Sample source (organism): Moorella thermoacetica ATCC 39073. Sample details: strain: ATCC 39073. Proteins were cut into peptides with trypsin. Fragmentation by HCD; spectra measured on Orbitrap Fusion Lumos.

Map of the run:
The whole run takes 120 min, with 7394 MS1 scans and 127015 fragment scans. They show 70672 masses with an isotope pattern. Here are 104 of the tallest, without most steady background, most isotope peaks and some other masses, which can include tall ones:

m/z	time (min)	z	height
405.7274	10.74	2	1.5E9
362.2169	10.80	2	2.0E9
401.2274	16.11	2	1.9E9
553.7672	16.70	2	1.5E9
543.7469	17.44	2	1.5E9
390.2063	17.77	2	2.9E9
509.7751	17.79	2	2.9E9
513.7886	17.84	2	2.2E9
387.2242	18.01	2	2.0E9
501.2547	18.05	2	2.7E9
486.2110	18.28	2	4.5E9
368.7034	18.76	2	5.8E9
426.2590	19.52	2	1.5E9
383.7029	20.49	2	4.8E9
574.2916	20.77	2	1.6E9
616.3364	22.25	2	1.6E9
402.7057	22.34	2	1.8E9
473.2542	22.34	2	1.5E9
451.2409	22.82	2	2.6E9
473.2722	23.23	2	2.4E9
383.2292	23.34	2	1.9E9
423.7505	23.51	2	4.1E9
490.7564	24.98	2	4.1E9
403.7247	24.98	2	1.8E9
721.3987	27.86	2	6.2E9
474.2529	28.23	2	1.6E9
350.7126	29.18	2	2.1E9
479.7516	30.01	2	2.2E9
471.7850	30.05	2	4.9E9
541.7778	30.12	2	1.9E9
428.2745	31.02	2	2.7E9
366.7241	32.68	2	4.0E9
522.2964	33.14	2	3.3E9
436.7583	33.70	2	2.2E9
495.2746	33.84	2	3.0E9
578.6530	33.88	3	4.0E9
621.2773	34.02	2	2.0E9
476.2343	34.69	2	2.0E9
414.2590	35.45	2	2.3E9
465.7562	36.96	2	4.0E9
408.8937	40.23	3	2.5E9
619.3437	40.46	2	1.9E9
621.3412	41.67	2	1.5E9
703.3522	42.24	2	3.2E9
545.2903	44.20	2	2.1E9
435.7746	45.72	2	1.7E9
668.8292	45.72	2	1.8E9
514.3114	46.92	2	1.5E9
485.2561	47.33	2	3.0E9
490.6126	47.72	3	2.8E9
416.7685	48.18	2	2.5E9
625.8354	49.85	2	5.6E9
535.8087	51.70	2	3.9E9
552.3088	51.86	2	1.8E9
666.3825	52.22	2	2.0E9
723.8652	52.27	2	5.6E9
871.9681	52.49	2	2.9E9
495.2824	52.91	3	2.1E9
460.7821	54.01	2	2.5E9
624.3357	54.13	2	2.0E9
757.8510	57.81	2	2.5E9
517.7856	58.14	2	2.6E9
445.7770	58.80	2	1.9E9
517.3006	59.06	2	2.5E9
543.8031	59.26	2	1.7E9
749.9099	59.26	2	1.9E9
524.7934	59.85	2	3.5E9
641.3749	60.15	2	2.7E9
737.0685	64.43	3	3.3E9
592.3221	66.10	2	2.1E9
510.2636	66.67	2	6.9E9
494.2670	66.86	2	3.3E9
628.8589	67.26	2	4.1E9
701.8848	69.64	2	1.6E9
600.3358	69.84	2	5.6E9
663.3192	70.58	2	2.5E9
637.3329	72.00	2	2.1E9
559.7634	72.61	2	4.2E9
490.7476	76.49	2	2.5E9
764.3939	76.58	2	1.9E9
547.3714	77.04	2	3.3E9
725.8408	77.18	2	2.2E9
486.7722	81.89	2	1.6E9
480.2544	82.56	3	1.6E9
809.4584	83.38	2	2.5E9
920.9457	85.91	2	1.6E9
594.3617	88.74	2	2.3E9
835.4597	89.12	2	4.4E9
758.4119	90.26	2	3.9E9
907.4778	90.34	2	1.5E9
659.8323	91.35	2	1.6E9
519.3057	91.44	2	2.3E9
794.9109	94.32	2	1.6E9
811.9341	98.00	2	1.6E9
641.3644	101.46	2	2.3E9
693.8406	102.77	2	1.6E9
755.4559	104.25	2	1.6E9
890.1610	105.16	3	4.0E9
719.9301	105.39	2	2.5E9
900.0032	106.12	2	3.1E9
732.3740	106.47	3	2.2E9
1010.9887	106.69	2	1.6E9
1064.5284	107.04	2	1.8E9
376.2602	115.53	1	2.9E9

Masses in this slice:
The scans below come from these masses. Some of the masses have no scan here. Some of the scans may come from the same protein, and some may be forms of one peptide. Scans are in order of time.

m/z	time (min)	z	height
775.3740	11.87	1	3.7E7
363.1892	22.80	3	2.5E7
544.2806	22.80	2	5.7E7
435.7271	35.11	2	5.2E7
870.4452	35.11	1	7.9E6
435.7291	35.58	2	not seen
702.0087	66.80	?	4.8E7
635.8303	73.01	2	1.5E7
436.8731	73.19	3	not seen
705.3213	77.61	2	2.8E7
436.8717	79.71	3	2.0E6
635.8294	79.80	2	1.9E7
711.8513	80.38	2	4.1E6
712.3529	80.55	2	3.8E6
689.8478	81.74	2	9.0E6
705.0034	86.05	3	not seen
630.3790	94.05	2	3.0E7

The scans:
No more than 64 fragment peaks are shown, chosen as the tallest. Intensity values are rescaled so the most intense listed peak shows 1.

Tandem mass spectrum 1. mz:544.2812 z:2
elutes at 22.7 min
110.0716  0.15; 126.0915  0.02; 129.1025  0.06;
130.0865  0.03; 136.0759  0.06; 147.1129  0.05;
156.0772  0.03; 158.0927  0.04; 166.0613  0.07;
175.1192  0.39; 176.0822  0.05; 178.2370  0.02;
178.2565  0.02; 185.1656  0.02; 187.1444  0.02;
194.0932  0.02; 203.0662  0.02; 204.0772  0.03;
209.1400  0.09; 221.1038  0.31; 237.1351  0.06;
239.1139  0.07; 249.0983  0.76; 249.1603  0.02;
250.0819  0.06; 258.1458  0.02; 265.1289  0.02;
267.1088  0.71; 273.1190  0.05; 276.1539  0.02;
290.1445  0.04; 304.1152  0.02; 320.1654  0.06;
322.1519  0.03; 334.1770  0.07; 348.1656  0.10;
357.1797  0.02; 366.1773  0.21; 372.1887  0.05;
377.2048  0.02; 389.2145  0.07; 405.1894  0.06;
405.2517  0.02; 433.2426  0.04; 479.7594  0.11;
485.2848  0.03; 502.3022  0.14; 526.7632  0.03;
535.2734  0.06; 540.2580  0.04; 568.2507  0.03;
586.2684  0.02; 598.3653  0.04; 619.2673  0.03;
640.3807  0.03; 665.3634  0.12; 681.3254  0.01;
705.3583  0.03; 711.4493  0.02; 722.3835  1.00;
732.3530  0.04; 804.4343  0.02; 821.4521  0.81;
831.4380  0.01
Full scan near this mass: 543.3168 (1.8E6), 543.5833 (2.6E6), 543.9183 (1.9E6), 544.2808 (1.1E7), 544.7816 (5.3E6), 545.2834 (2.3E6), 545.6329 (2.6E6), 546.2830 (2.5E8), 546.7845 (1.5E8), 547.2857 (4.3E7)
Likeliest peptide: EHVGYIVDR
P(correct): 99%
Other candidates: nothing close
From: Nitrite and sulphite reductase 4Fe-4S region (Moth_1168, Q2RJA7)
Peak annotations:
mz,ion
110.0716,imm(H)
136.0759,imm(Y)
158.0927,y1-NH3
175.1192,y1
209.1400,internal HV-CO
237.1351,internal HV
239.1139,a2
249.0983,b2-H2O
267.1088,b2
273.1190,y2-NH3
290.1445,y2
334.1770,internal GYI
348.1656,b3-H2O
366.1773,b3
372.1887,y3-NH3
389.2145,y3
405.1894,b4-H2O
433.2426,internal VGYI
479.7594,y8++
502.3022,y4
535.2734,prec-H2O++
568.2507,b5-H2O
586.2684,b5
665.3634,y5
705.3583,y6-NH3
722.3835,y6
821.4521,y7

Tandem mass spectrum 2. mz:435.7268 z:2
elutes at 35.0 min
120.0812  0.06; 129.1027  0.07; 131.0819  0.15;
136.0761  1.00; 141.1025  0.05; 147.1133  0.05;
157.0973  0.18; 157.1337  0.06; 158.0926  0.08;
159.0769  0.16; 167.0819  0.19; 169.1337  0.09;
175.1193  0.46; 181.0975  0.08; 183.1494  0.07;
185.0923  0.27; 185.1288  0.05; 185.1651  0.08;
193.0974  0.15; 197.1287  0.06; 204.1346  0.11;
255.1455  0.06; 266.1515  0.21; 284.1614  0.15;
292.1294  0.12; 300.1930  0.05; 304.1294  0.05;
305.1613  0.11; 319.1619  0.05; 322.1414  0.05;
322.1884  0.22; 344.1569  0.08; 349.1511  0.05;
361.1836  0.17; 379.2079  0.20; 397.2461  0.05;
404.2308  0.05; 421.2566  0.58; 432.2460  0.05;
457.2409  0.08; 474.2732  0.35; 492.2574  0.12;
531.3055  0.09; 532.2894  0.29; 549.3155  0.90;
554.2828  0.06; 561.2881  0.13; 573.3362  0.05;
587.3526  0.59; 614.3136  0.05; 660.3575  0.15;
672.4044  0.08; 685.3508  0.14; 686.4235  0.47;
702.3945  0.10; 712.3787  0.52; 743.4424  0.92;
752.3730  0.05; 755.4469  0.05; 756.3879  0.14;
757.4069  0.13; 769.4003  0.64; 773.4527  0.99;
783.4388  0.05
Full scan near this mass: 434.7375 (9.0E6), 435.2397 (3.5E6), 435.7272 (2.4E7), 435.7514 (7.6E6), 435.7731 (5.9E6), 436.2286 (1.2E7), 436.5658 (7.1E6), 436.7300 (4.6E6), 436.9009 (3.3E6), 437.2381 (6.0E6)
Likeliest peptide: TGYQVFR
P(correct): 99%
Other candidates: nothing close
From: Nitrite and sulphite reductase 4Fe-4S region (Moth_1168, Q2RJA7)
Peak annotations:
mz,ion
120.0812,imm(F)
131.0819,a2
136.0761,imm(Y)
158.0926,y1-NH3
159.0769,b2
175.1193,y1
292.1294,internal YQ
304.1294,b3-H2O
305.1613,y2-NH3
322.1414,b3
322.1884,y2
349.1511,internal GYQ
404.2308,y3-NH3
421.2566,y3
531.3055,y4-H2O
532.2894,y4-NH3
549.3155,y4
712.3787,y5
752.3730,y6-NH3
769.4003,y6

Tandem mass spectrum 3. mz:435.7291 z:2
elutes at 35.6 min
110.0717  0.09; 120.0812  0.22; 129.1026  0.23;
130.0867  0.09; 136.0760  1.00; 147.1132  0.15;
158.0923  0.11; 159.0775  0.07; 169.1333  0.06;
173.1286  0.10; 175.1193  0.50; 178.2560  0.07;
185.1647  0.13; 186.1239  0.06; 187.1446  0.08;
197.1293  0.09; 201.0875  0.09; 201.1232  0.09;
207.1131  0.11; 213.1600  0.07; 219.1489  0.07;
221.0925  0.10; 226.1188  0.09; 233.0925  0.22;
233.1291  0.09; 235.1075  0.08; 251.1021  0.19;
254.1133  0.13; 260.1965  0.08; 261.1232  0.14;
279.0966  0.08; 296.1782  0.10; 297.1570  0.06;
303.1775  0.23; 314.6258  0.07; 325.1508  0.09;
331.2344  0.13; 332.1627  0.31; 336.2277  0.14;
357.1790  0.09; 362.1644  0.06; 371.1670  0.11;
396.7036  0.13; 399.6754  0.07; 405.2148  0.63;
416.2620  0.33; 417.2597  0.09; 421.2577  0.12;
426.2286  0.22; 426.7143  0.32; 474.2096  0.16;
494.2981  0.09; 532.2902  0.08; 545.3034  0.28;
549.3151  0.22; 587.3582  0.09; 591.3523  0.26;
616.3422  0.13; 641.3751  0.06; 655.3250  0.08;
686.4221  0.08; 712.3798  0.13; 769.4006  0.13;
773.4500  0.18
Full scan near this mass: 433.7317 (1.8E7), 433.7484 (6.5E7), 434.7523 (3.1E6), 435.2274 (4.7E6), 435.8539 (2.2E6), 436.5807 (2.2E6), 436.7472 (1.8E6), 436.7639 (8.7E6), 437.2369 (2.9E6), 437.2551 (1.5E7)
Same precursor as scan 2. Recurring here: scan 2's b2, y1, y3, y4, y5 and y6.
Likeliest peptide: TGYQVFR
P(correct): 99%
Other candidates: nothing close
From: Nitrite and sulphite reductase 4Fe-4S region (Moth_1168, Q2RJA7)
Peak annotations:
mz,ion
120.0812,imm(F)
136.0760,imm(Y)
158.0923,y1-NH3
159.0775,b2
175.1193,y1
421.2577,y3
532.2902,y4-NH3
549.3151,y4
712.3798,y5
769.4006,y6

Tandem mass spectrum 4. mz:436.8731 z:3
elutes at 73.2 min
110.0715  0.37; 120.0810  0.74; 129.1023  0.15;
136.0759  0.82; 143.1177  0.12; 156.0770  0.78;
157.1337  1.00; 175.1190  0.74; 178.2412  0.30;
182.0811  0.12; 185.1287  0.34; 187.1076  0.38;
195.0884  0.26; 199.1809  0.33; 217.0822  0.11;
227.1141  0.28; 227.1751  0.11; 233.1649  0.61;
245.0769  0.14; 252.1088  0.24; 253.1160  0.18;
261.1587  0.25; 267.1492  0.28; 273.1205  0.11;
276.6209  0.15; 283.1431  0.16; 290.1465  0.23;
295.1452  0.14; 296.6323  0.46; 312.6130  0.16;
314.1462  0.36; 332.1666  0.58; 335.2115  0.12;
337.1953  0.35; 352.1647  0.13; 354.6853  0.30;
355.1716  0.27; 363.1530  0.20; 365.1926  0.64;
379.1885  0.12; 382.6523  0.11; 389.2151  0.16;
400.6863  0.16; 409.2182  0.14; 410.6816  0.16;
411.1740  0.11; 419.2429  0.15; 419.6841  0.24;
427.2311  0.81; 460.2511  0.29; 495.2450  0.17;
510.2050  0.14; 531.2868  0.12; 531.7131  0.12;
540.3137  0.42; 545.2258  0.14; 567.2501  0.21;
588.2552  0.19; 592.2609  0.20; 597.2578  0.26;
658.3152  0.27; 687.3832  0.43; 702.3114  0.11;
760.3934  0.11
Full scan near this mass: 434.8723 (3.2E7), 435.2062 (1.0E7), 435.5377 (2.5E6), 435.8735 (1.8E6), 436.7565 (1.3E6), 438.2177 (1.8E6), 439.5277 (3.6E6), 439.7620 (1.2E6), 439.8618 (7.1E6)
Likeliest peptide: DELLDGVDLGPK, carrying a calcium ion in place of two protons (+37.947 Da) at an undetermined site
P(correct): 20%
Other candidates: EGDLVEVYNDR, probability 5%
More than one sequence is compatible with the scan.
From: Nitrite and sulphite reductase 4Fe-4S region (Moth_1168, Q2RJA7), if the peptide is right
Peak annotations, assuming the first:
mz,ion
129.1023,y1-H2O
217.0822,a2
245.0769,b2
410.6816,y8-H2O++
411.1740,y8-NH3++
419.6841,y8++
567.2501,y5

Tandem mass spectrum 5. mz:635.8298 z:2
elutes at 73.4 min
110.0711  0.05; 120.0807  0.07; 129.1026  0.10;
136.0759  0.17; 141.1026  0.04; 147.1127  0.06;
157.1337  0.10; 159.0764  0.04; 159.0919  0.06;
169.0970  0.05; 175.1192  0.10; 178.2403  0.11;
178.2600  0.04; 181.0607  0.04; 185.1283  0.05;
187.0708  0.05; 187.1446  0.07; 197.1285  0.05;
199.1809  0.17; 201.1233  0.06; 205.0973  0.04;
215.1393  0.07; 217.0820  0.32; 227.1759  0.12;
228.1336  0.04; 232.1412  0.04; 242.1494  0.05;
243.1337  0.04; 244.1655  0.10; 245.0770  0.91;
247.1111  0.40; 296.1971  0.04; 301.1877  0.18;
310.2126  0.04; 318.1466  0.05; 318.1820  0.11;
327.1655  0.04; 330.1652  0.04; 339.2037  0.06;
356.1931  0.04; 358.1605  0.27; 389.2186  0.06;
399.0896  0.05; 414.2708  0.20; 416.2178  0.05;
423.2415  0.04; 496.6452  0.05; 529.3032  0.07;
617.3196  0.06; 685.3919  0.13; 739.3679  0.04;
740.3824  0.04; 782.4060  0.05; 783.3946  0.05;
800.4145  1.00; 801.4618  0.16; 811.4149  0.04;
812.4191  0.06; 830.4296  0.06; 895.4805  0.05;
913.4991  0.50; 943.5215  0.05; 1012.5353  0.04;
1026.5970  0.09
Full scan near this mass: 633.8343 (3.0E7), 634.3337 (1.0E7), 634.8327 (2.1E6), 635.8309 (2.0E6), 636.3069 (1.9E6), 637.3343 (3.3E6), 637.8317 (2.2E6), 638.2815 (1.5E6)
Likeliest peptide: DELLDGVDLGPK
P(correct): 99%
Other candidates: nothing close
From: Nitrite and sulphite reductase 4Fe-4S region (Moth_1168, Q2RJA7)
Peak annotations:
mz,ion
129.1026,y1-H2O
147.1127,y1
199.1809,internal LL-CO
215.1393,internal EL-CO
217.0820,a2
227.1759,internal LL
243.1337,internal EL
244.1655,y2
245.0770,b2
301.1877,y3
330.1652,a3
358.1605,b3
414.2708,y4
529.3032,y5
685.3919,y7
782.4060,y8-H2O
783.3946,y8-NH3
800.4145,y8
895.4805,y9-H2O
913.4991,y9

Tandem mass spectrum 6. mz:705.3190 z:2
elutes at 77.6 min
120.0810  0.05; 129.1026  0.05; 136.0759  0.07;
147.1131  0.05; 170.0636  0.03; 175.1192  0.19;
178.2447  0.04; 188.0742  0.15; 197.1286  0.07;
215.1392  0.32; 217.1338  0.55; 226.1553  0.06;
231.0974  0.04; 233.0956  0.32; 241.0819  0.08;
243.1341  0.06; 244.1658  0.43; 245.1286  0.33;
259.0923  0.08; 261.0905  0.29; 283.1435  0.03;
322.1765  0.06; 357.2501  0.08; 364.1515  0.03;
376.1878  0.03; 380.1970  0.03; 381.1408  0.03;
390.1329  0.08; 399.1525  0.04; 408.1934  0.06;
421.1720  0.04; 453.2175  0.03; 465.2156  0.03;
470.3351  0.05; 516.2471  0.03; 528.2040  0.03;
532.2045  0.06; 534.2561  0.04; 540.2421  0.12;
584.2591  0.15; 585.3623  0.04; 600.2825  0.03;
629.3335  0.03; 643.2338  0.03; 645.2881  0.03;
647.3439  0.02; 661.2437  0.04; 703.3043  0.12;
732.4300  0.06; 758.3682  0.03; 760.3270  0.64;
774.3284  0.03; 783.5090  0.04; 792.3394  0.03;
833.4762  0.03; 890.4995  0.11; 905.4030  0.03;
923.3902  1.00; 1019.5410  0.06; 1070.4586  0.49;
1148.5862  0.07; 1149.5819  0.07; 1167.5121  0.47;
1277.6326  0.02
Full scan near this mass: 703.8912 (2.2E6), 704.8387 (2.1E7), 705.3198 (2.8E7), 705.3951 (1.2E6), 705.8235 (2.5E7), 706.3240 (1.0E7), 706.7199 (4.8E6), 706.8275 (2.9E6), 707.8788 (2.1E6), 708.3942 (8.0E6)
Likeliest peptide: ELPFYGYSYDR
P(correct): 90%
Other candidates: nothing close
From: Nitrite and sulphite reductase 4Fe-4S region (Moth_1168, Q2RJA7)
Peak annotations:
mz,ion
120.0810,imm(F)
136.0759,imm(Y)
175.1192,y1
215.1392,a2
217.1338,internal PF-CO
243.1341,b2
245.1286,internal PF
322.1765,b3-H2O
408.1934,internal PFY
465.2156,internal PFYG
540.2421,y4
584.2591,y9++
703.3043,y5
760.3270,y6
923.3902,y7
1070.4586,y8
1167.5121,y9
Another precursor seems to contribute: MEEEGTFDLLPK, charge 2, m/z 704.84; its peaks: y1 147.1131, y2 244.1658, b2 261.0905, y3 357.2501, b3 390.1329, y4 470.3351, y5 585.3623, y6 732.4300, y7 833.4762, y8 890.4995, y9 1019.5410, y10 1148.5862, y11 1277.6326

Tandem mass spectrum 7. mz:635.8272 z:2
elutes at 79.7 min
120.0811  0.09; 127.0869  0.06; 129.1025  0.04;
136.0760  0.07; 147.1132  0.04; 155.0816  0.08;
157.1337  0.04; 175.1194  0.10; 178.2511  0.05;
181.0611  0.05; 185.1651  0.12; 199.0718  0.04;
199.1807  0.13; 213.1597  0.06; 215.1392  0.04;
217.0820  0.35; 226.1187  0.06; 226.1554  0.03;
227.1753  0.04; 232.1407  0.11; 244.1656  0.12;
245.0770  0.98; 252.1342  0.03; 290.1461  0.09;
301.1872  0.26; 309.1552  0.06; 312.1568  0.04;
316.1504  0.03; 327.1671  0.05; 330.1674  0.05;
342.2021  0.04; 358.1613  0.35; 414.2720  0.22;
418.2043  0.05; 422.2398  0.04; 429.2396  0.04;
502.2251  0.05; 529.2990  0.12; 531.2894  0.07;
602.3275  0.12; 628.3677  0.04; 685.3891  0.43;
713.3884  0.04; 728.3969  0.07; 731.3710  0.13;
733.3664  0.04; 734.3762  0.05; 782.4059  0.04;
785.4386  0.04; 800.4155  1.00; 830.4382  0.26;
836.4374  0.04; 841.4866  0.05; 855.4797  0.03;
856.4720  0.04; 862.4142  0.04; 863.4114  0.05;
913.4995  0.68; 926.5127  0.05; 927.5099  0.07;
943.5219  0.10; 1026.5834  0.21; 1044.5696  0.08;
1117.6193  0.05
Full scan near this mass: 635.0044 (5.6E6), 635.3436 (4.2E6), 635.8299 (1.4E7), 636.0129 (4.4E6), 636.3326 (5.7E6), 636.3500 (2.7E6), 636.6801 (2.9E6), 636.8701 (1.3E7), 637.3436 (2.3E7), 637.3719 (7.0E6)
The same precursor as scan 5, but 6 min later. Shared peaks include scan 5's y1, y2, y3, y4, y5, y7, y8 and y9.
Likeliest peptide: DELLDGVDLGPK
P(correct): 90%
Other candidates: nothing close
From: Nitrite and sulphite reductase 4Fe-4S region (Moth_1168, Q2RJA7)
Peak annotations:
mz,ion
129.1025,y1-H2O
147.1132,y1
199.1807,internal LL-CO
217.0820,a2
226.1554,y2-H2O
227.1753,internal LL
244.1656,y2
245.0770,b2
301.1872,y3
330.1674,a3
342.2021,internal LLD
358.1613,b3
414.2720,y4
529.2990,y5
628.3677,y6
685.3891,y7
782.4059,y8-H2O
800.4155,y8
913.4995,y9
1026.5834,y10
Another precursor seems to contribute: GPATIVEAIADGR, charge 2, m/z 635.34; its peaks: b2 155.0816, y1 175.1194, b3 226.1187, y2 232.1407, b4 327.1671, y4 418.2043, y5 531.2894, y6 602.3275, y7 731.3710, y8 830.4382, y9 943.5219, y10 1044.5696

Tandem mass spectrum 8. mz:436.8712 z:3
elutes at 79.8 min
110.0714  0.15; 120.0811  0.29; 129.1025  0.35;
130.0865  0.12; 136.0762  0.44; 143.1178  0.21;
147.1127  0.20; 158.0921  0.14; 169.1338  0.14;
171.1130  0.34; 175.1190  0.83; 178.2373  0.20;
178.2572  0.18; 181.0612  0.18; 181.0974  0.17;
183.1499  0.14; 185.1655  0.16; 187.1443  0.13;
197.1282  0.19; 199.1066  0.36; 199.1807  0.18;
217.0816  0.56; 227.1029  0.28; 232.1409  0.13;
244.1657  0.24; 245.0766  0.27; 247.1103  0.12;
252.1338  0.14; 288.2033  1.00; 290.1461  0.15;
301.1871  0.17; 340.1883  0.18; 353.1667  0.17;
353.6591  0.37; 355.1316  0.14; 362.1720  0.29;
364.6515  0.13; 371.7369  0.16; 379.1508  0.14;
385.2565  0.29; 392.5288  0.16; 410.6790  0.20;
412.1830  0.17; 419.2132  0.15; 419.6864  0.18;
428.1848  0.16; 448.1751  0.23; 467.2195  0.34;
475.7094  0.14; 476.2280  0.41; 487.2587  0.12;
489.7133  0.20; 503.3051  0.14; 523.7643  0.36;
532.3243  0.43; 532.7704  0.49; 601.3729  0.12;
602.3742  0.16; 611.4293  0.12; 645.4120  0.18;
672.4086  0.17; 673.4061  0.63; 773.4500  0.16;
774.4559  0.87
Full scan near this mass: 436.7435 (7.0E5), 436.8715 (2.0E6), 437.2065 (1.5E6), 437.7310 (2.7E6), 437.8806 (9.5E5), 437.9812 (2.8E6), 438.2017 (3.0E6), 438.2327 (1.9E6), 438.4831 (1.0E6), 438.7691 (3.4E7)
Against scan 5, the neutral mass is about 37.95 Da heavier. Recurring here: scan 5's b2, y1, y2 and y3.
Likeliest peptide: DELLDGVDLGPK plus a calcium ion in place of two protons (+37.947 Da), site not determined
P(correct): 90%
Other candidates: nothing close
From: Nitrite and sulphite reductase 4Fe-4S region (Moth_1168, Q2RJA7)
Peak annotations:
mz,ion
129.1025,y1-H2O
130.0865,y1-NH3
147.1127,y1
217.0816,a2
244.1657,y2
245.0766,b2
301.1871,y3
410.6790,y8-H2O++
419.6864,y8++
467.2195,y9-H2O++
476.2280,y9++
523.7643,y10-H2O++
532.7704,y10++

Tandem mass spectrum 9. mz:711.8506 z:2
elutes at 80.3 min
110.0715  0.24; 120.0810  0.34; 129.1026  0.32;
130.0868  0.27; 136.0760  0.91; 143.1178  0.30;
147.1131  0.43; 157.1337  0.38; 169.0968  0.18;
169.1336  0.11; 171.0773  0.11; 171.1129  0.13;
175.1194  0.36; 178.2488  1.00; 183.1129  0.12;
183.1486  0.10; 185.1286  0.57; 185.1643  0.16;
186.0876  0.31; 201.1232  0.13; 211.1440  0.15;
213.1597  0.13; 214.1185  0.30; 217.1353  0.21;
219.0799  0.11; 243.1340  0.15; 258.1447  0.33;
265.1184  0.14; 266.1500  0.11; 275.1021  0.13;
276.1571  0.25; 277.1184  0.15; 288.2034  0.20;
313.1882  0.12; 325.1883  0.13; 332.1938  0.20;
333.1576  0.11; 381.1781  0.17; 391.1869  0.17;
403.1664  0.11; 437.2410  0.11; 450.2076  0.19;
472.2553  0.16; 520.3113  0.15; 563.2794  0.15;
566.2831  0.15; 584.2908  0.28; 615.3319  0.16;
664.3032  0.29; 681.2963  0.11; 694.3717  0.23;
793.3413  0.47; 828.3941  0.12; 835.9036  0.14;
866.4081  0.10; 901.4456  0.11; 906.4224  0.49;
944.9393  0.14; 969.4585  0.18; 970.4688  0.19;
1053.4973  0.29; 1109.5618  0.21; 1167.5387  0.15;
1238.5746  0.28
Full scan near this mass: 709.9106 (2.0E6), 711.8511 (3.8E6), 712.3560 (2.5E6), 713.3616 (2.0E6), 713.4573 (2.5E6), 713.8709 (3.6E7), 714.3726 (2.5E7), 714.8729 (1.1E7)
Likeliest peptide: LAANFLEC[Carbamidomethyl]IDEK
P(correct): 99%
Other candidates: nothing close
From: Nitrite and sulphite reductase 4Fe-4S region (Moth_1168, Q2RJA7)
Peak annotations:
mz,ion
120.0810,imm(F)
129.1026,y1-H2O
130.0868,y1-NH3
147.1131,y1
157.1337,a2
185.1286,b2
258.1447,y2-H2O
276.1571,y2
333.1576,internal ANF
391.1869,y3
403.1664,internal LEC[Carbamidomethyl]
664.3032,y5
793.3413,y6
906.4224,y7
1053.4973,y8
1167.5387,y9
1238.5746,y10

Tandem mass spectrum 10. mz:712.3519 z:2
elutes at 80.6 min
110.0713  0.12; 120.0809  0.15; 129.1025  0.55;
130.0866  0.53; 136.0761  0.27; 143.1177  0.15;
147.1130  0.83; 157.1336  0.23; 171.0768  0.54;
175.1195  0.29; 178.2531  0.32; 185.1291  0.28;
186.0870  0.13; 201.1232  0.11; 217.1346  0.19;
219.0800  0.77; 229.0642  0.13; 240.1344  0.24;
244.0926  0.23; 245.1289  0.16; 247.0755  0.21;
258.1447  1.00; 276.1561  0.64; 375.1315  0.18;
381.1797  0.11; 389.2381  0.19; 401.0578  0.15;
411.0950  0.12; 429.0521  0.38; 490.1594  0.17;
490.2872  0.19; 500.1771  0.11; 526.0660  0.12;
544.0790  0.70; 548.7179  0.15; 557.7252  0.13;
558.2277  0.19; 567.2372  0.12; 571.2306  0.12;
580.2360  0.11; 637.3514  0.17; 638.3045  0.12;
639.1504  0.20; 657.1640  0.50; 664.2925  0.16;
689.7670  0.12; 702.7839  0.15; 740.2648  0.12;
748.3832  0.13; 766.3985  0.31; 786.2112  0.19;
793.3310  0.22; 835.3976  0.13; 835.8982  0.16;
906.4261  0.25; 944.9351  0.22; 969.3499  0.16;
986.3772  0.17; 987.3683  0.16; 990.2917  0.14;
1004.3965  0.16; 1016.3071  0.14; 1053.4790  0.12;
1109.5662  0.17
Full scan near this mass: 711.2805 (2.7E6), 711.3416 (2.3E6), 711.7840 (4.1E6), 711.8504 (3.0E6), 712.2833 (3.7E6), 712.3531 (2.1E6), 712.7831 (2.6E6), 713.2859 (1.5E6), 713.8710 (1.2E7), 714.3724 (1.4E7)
Likeliest peptide: LAANFLEC[Carbamidomethyl]IDEK at M+1
P(correct): 98%
Other candidates: nothing close
From: Nitrite and sulphite reductase 4Fe-4S region (Moth_1168, Q2RJA7)
Peak annotations:
mz,ion
120.0809,imm(F)
129.1025,y1-H2O
130.0866,y1-NH3
147.1130,y1
157.1336,a2
185.1291,b2
258.1447,y2-H2O
276.1561,y2
664.2925,y5
793.3310,y6
906.4261,y7
1053.4790,y8

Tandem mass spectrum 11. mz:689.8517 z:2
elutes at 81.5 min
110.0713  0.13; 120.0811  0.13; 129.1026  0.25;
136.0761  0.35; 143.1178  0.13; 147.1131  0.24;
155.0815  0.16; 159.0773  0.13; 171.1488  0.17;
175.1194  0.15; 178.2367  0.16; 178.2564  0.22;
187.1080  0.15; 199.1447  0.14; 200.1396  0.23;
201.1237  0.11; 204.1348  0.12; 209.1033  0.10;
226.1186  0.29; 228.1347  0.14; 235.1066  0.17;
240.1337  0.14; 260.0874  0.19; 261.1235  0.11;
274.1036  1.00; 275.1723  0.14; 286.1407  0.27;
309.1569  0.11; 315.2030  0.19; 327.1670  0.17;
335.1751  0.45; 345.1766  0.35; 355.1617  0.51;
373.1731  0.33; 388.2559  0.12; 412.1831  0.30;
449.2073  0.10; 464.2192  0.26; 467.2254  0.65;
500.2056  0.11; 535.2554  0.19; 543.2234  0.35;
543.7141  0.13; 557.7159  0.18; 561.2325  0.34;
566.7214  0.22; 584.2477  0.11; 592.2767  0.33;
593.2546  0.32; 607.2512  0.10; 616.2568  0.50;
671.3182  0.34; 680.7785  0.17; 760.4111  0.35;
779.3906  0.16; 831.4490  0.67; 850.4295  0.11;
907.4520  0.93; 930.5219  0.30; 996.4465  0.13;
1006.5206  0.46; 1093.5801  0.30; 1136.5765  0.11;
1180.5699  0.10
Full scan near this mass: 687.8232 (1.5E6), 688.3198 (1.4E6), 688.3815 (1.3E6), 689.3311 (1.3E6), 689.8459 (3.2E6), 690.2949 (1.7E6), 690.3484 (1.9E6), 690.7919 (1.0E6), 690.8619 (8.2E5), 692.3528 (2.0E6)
Likeliest peptide: TGDVVGAFDELAGK
P(correct): 90%
Other candidates: nothing close
From: Type II secretion system protein GspF domain-containing protein (Moth_0326, Q2RLM9)
Peak annotations:
mz,ion
120.0811,imm(F)
129.1026,y1-H2O
147.1131,y1
159.0773,b2
187.1080,y2-NH3
204.1348,y2
228.1347,internal VGA
274.1036,b3
275.1723,y3
345.1766,a4
355.1617,b4-H2O
373.1731,b4
388.2559,y4
779.3906,y7
850.4295,y8
907.4520,y9
1006.5206,y10

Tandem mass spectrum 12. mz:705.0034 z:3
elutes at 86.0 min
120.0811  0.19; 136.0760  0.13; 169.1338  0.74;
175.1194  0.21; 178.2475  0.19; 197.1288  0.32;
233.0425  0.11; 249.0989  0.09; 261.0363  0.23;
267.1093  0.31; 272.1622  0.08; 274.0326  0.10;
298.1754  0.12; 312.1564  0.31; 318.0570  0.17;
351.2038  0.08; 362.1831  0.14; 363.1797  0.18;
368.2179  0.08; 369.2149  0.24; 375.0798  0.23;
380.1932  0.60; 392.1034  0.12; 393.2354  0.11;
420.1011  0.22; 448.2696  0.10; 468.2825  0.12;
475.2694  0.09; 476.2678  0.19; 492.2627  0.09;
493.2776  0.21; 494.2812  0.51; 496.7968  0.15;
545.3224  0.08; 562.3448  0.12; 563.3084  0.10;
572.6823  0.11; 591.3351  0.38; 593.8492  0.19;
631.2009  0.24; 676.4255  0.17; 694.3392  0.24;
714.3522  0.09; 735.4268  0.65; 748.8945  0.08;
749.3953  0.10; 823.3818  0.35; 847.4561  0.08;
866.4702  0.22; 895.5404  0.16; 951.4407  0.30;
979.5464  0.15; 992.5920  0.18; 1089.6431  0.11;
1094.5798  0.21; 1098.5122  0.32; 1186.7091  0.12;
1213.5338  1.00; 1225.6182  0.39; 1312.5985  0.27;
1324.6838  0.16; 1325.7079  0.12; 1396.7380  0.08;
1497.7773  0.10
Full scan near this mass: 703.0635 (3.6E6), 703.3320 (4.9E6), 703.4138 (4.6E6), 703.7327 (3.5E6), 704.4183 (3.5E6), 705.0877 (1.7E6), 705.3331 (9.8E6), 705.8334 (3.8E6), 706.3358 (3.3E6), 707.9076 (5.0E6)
Likeliest peptide: unidentified

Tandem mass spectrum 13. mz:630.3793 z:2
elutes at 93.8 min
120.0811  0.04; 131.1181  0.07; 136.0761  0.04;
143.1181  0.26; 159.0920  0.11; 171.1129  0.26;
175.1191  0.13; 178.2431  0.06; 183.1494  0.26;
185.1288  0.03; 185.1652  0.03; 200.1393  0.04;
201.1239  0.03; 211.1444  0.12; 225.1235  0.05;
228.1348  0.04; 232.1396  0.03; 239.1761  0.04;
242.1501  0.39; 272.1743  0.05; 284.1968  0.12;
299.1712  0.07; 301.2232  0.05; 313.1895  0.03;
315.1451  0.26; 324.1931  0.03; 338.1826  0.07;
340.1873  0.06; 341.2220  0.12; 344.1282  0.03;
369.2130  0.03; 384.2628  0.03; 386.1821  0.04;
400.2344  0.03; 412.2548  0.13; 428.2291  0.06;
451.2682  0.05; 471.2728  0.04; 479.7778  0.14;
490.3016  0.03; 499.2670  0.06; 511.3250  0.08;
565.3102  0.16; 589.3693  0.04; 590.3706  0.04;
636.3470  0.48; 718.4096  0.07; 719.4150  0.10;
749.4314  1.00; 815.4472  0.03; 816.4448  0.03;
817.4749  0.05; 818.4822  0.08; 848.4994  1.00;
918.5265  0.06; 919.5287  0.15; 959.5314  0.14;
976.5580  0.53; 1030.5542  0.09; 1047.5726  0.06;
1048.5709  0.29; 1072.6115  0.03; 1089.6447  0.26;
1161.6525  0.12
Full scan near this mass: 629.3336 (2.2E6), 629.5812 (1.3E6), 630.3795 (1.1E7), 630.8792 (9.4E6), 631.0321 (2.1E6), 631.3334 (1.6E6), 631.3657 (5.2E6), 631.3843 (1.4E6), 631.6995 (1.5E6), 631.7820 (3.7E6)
Likeliest peptide: AVLQVIANLYR
P(correct): 99%
Other candidates: nothing close
From: Nitrite and sulphite reductase 4Fe-4S region (Moth_1168, Q2RJA7)
Peak annotations:
mz,ion
136.0761,imm(Y)
143.1181,a2
171.1129,b2
175.1191,y1
185.1288,internal IA
200.1393,internal QV-CO
228.1348,internal QV
242.1501,internal LQ
284.1968,b3
299.1712,internal IAN
338.1826,y2
384.2628,a4
412.2548,b4
451.2682,y3
511.3250,b5
565.3102,y4
636.3470,y5
749.4314,y6
848.4994,y7
959.5314,y8-NH3
976.5580,y8
1072.6115,y9-NH3
1089.6447,y9

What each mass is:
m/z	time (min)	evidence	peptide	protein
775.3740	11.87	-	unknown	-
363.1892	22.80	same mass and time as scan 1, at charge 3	EHVGYIVDR	Nitrite and sulphite reductase 4Fe-4S region (Q2RJA7)
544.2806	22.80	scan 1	EHVGYIVDR	Nitrite and sulphite reductase 4Fe-4S region (Q2RJA7)
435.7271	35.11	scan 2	TGYQVFR	Nitrite and sulphite reductase 4Fe-4S region (Q2RJA7)
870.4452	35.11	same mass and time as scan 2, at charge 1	TGYQVFR	Nitrite and sulphite reductase 4Fe-4S region (Q2RJA7)
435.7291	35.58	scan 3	TGYQVFR	Nitrite and sulphite reductase 4Fe-4S region (Q2RJA7)
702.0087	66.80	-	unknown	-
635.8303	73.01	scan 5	DELLDGVDLGPK	Nitrite and sulphite reductase 4Fe-4S region (Q2RJA7)
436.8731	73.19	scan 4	DELLDGVDLGPK with a calcium ion in place of two protons (+37.947 Da); the site is not settled (only a guess)	Nitrite and sulphite reductase 4Fe-4S region (Q2RJA7), if the peptide is right
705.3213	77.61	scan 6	ELPFYGYSYDR	Nitrite and sulphite reductase 4Fe-4S region (Q2RJA7)
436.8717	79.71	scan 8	DELLDGVDLGPK plus a calcium ion in place of two protons (+37.947 Da), site not determined	Nitrite and sulphite reductase 4Fe-4S region (Q2RJA7)
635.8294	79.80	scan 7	DELLDGVDLGPK	Nitrite and sulphite reductase 4Fe-4S region (Q2RJA7)
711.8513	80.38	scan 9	LAANFLEC[Carbamidomethyl]IDEK	Nitrite and sulphite reductase 4Fe-4S region (Q2RJA7)
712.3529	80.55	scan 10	LAANFLEC[Carbamidomethyl]IDEK at M+1	Nitrite and sulphite reductase 4Fe-4S region (Q2RJA7)
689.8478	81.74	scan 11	TGDVVGAFDELAGK	Type II secretion system protein GspF domain-containing protein (Q2RLM9)
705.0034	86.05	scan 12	unknown	-
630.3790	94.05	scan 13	AVLQVIANLYR	Nitrite and sulphite reductase 4Fe-4S region (Q2RJA7)

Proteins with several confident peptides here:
- Scans 1, 2, 3, 5, 6, 7, 8, 9, 10 and 13: 6 peptides of Nitrite and sulphite reductase 4Fe-4S region (Moth_1168, Q2RJA7). These scans cover residues 243-265, 278-305 and 311-321 of its 327 residues. Scan 4 may belong here too.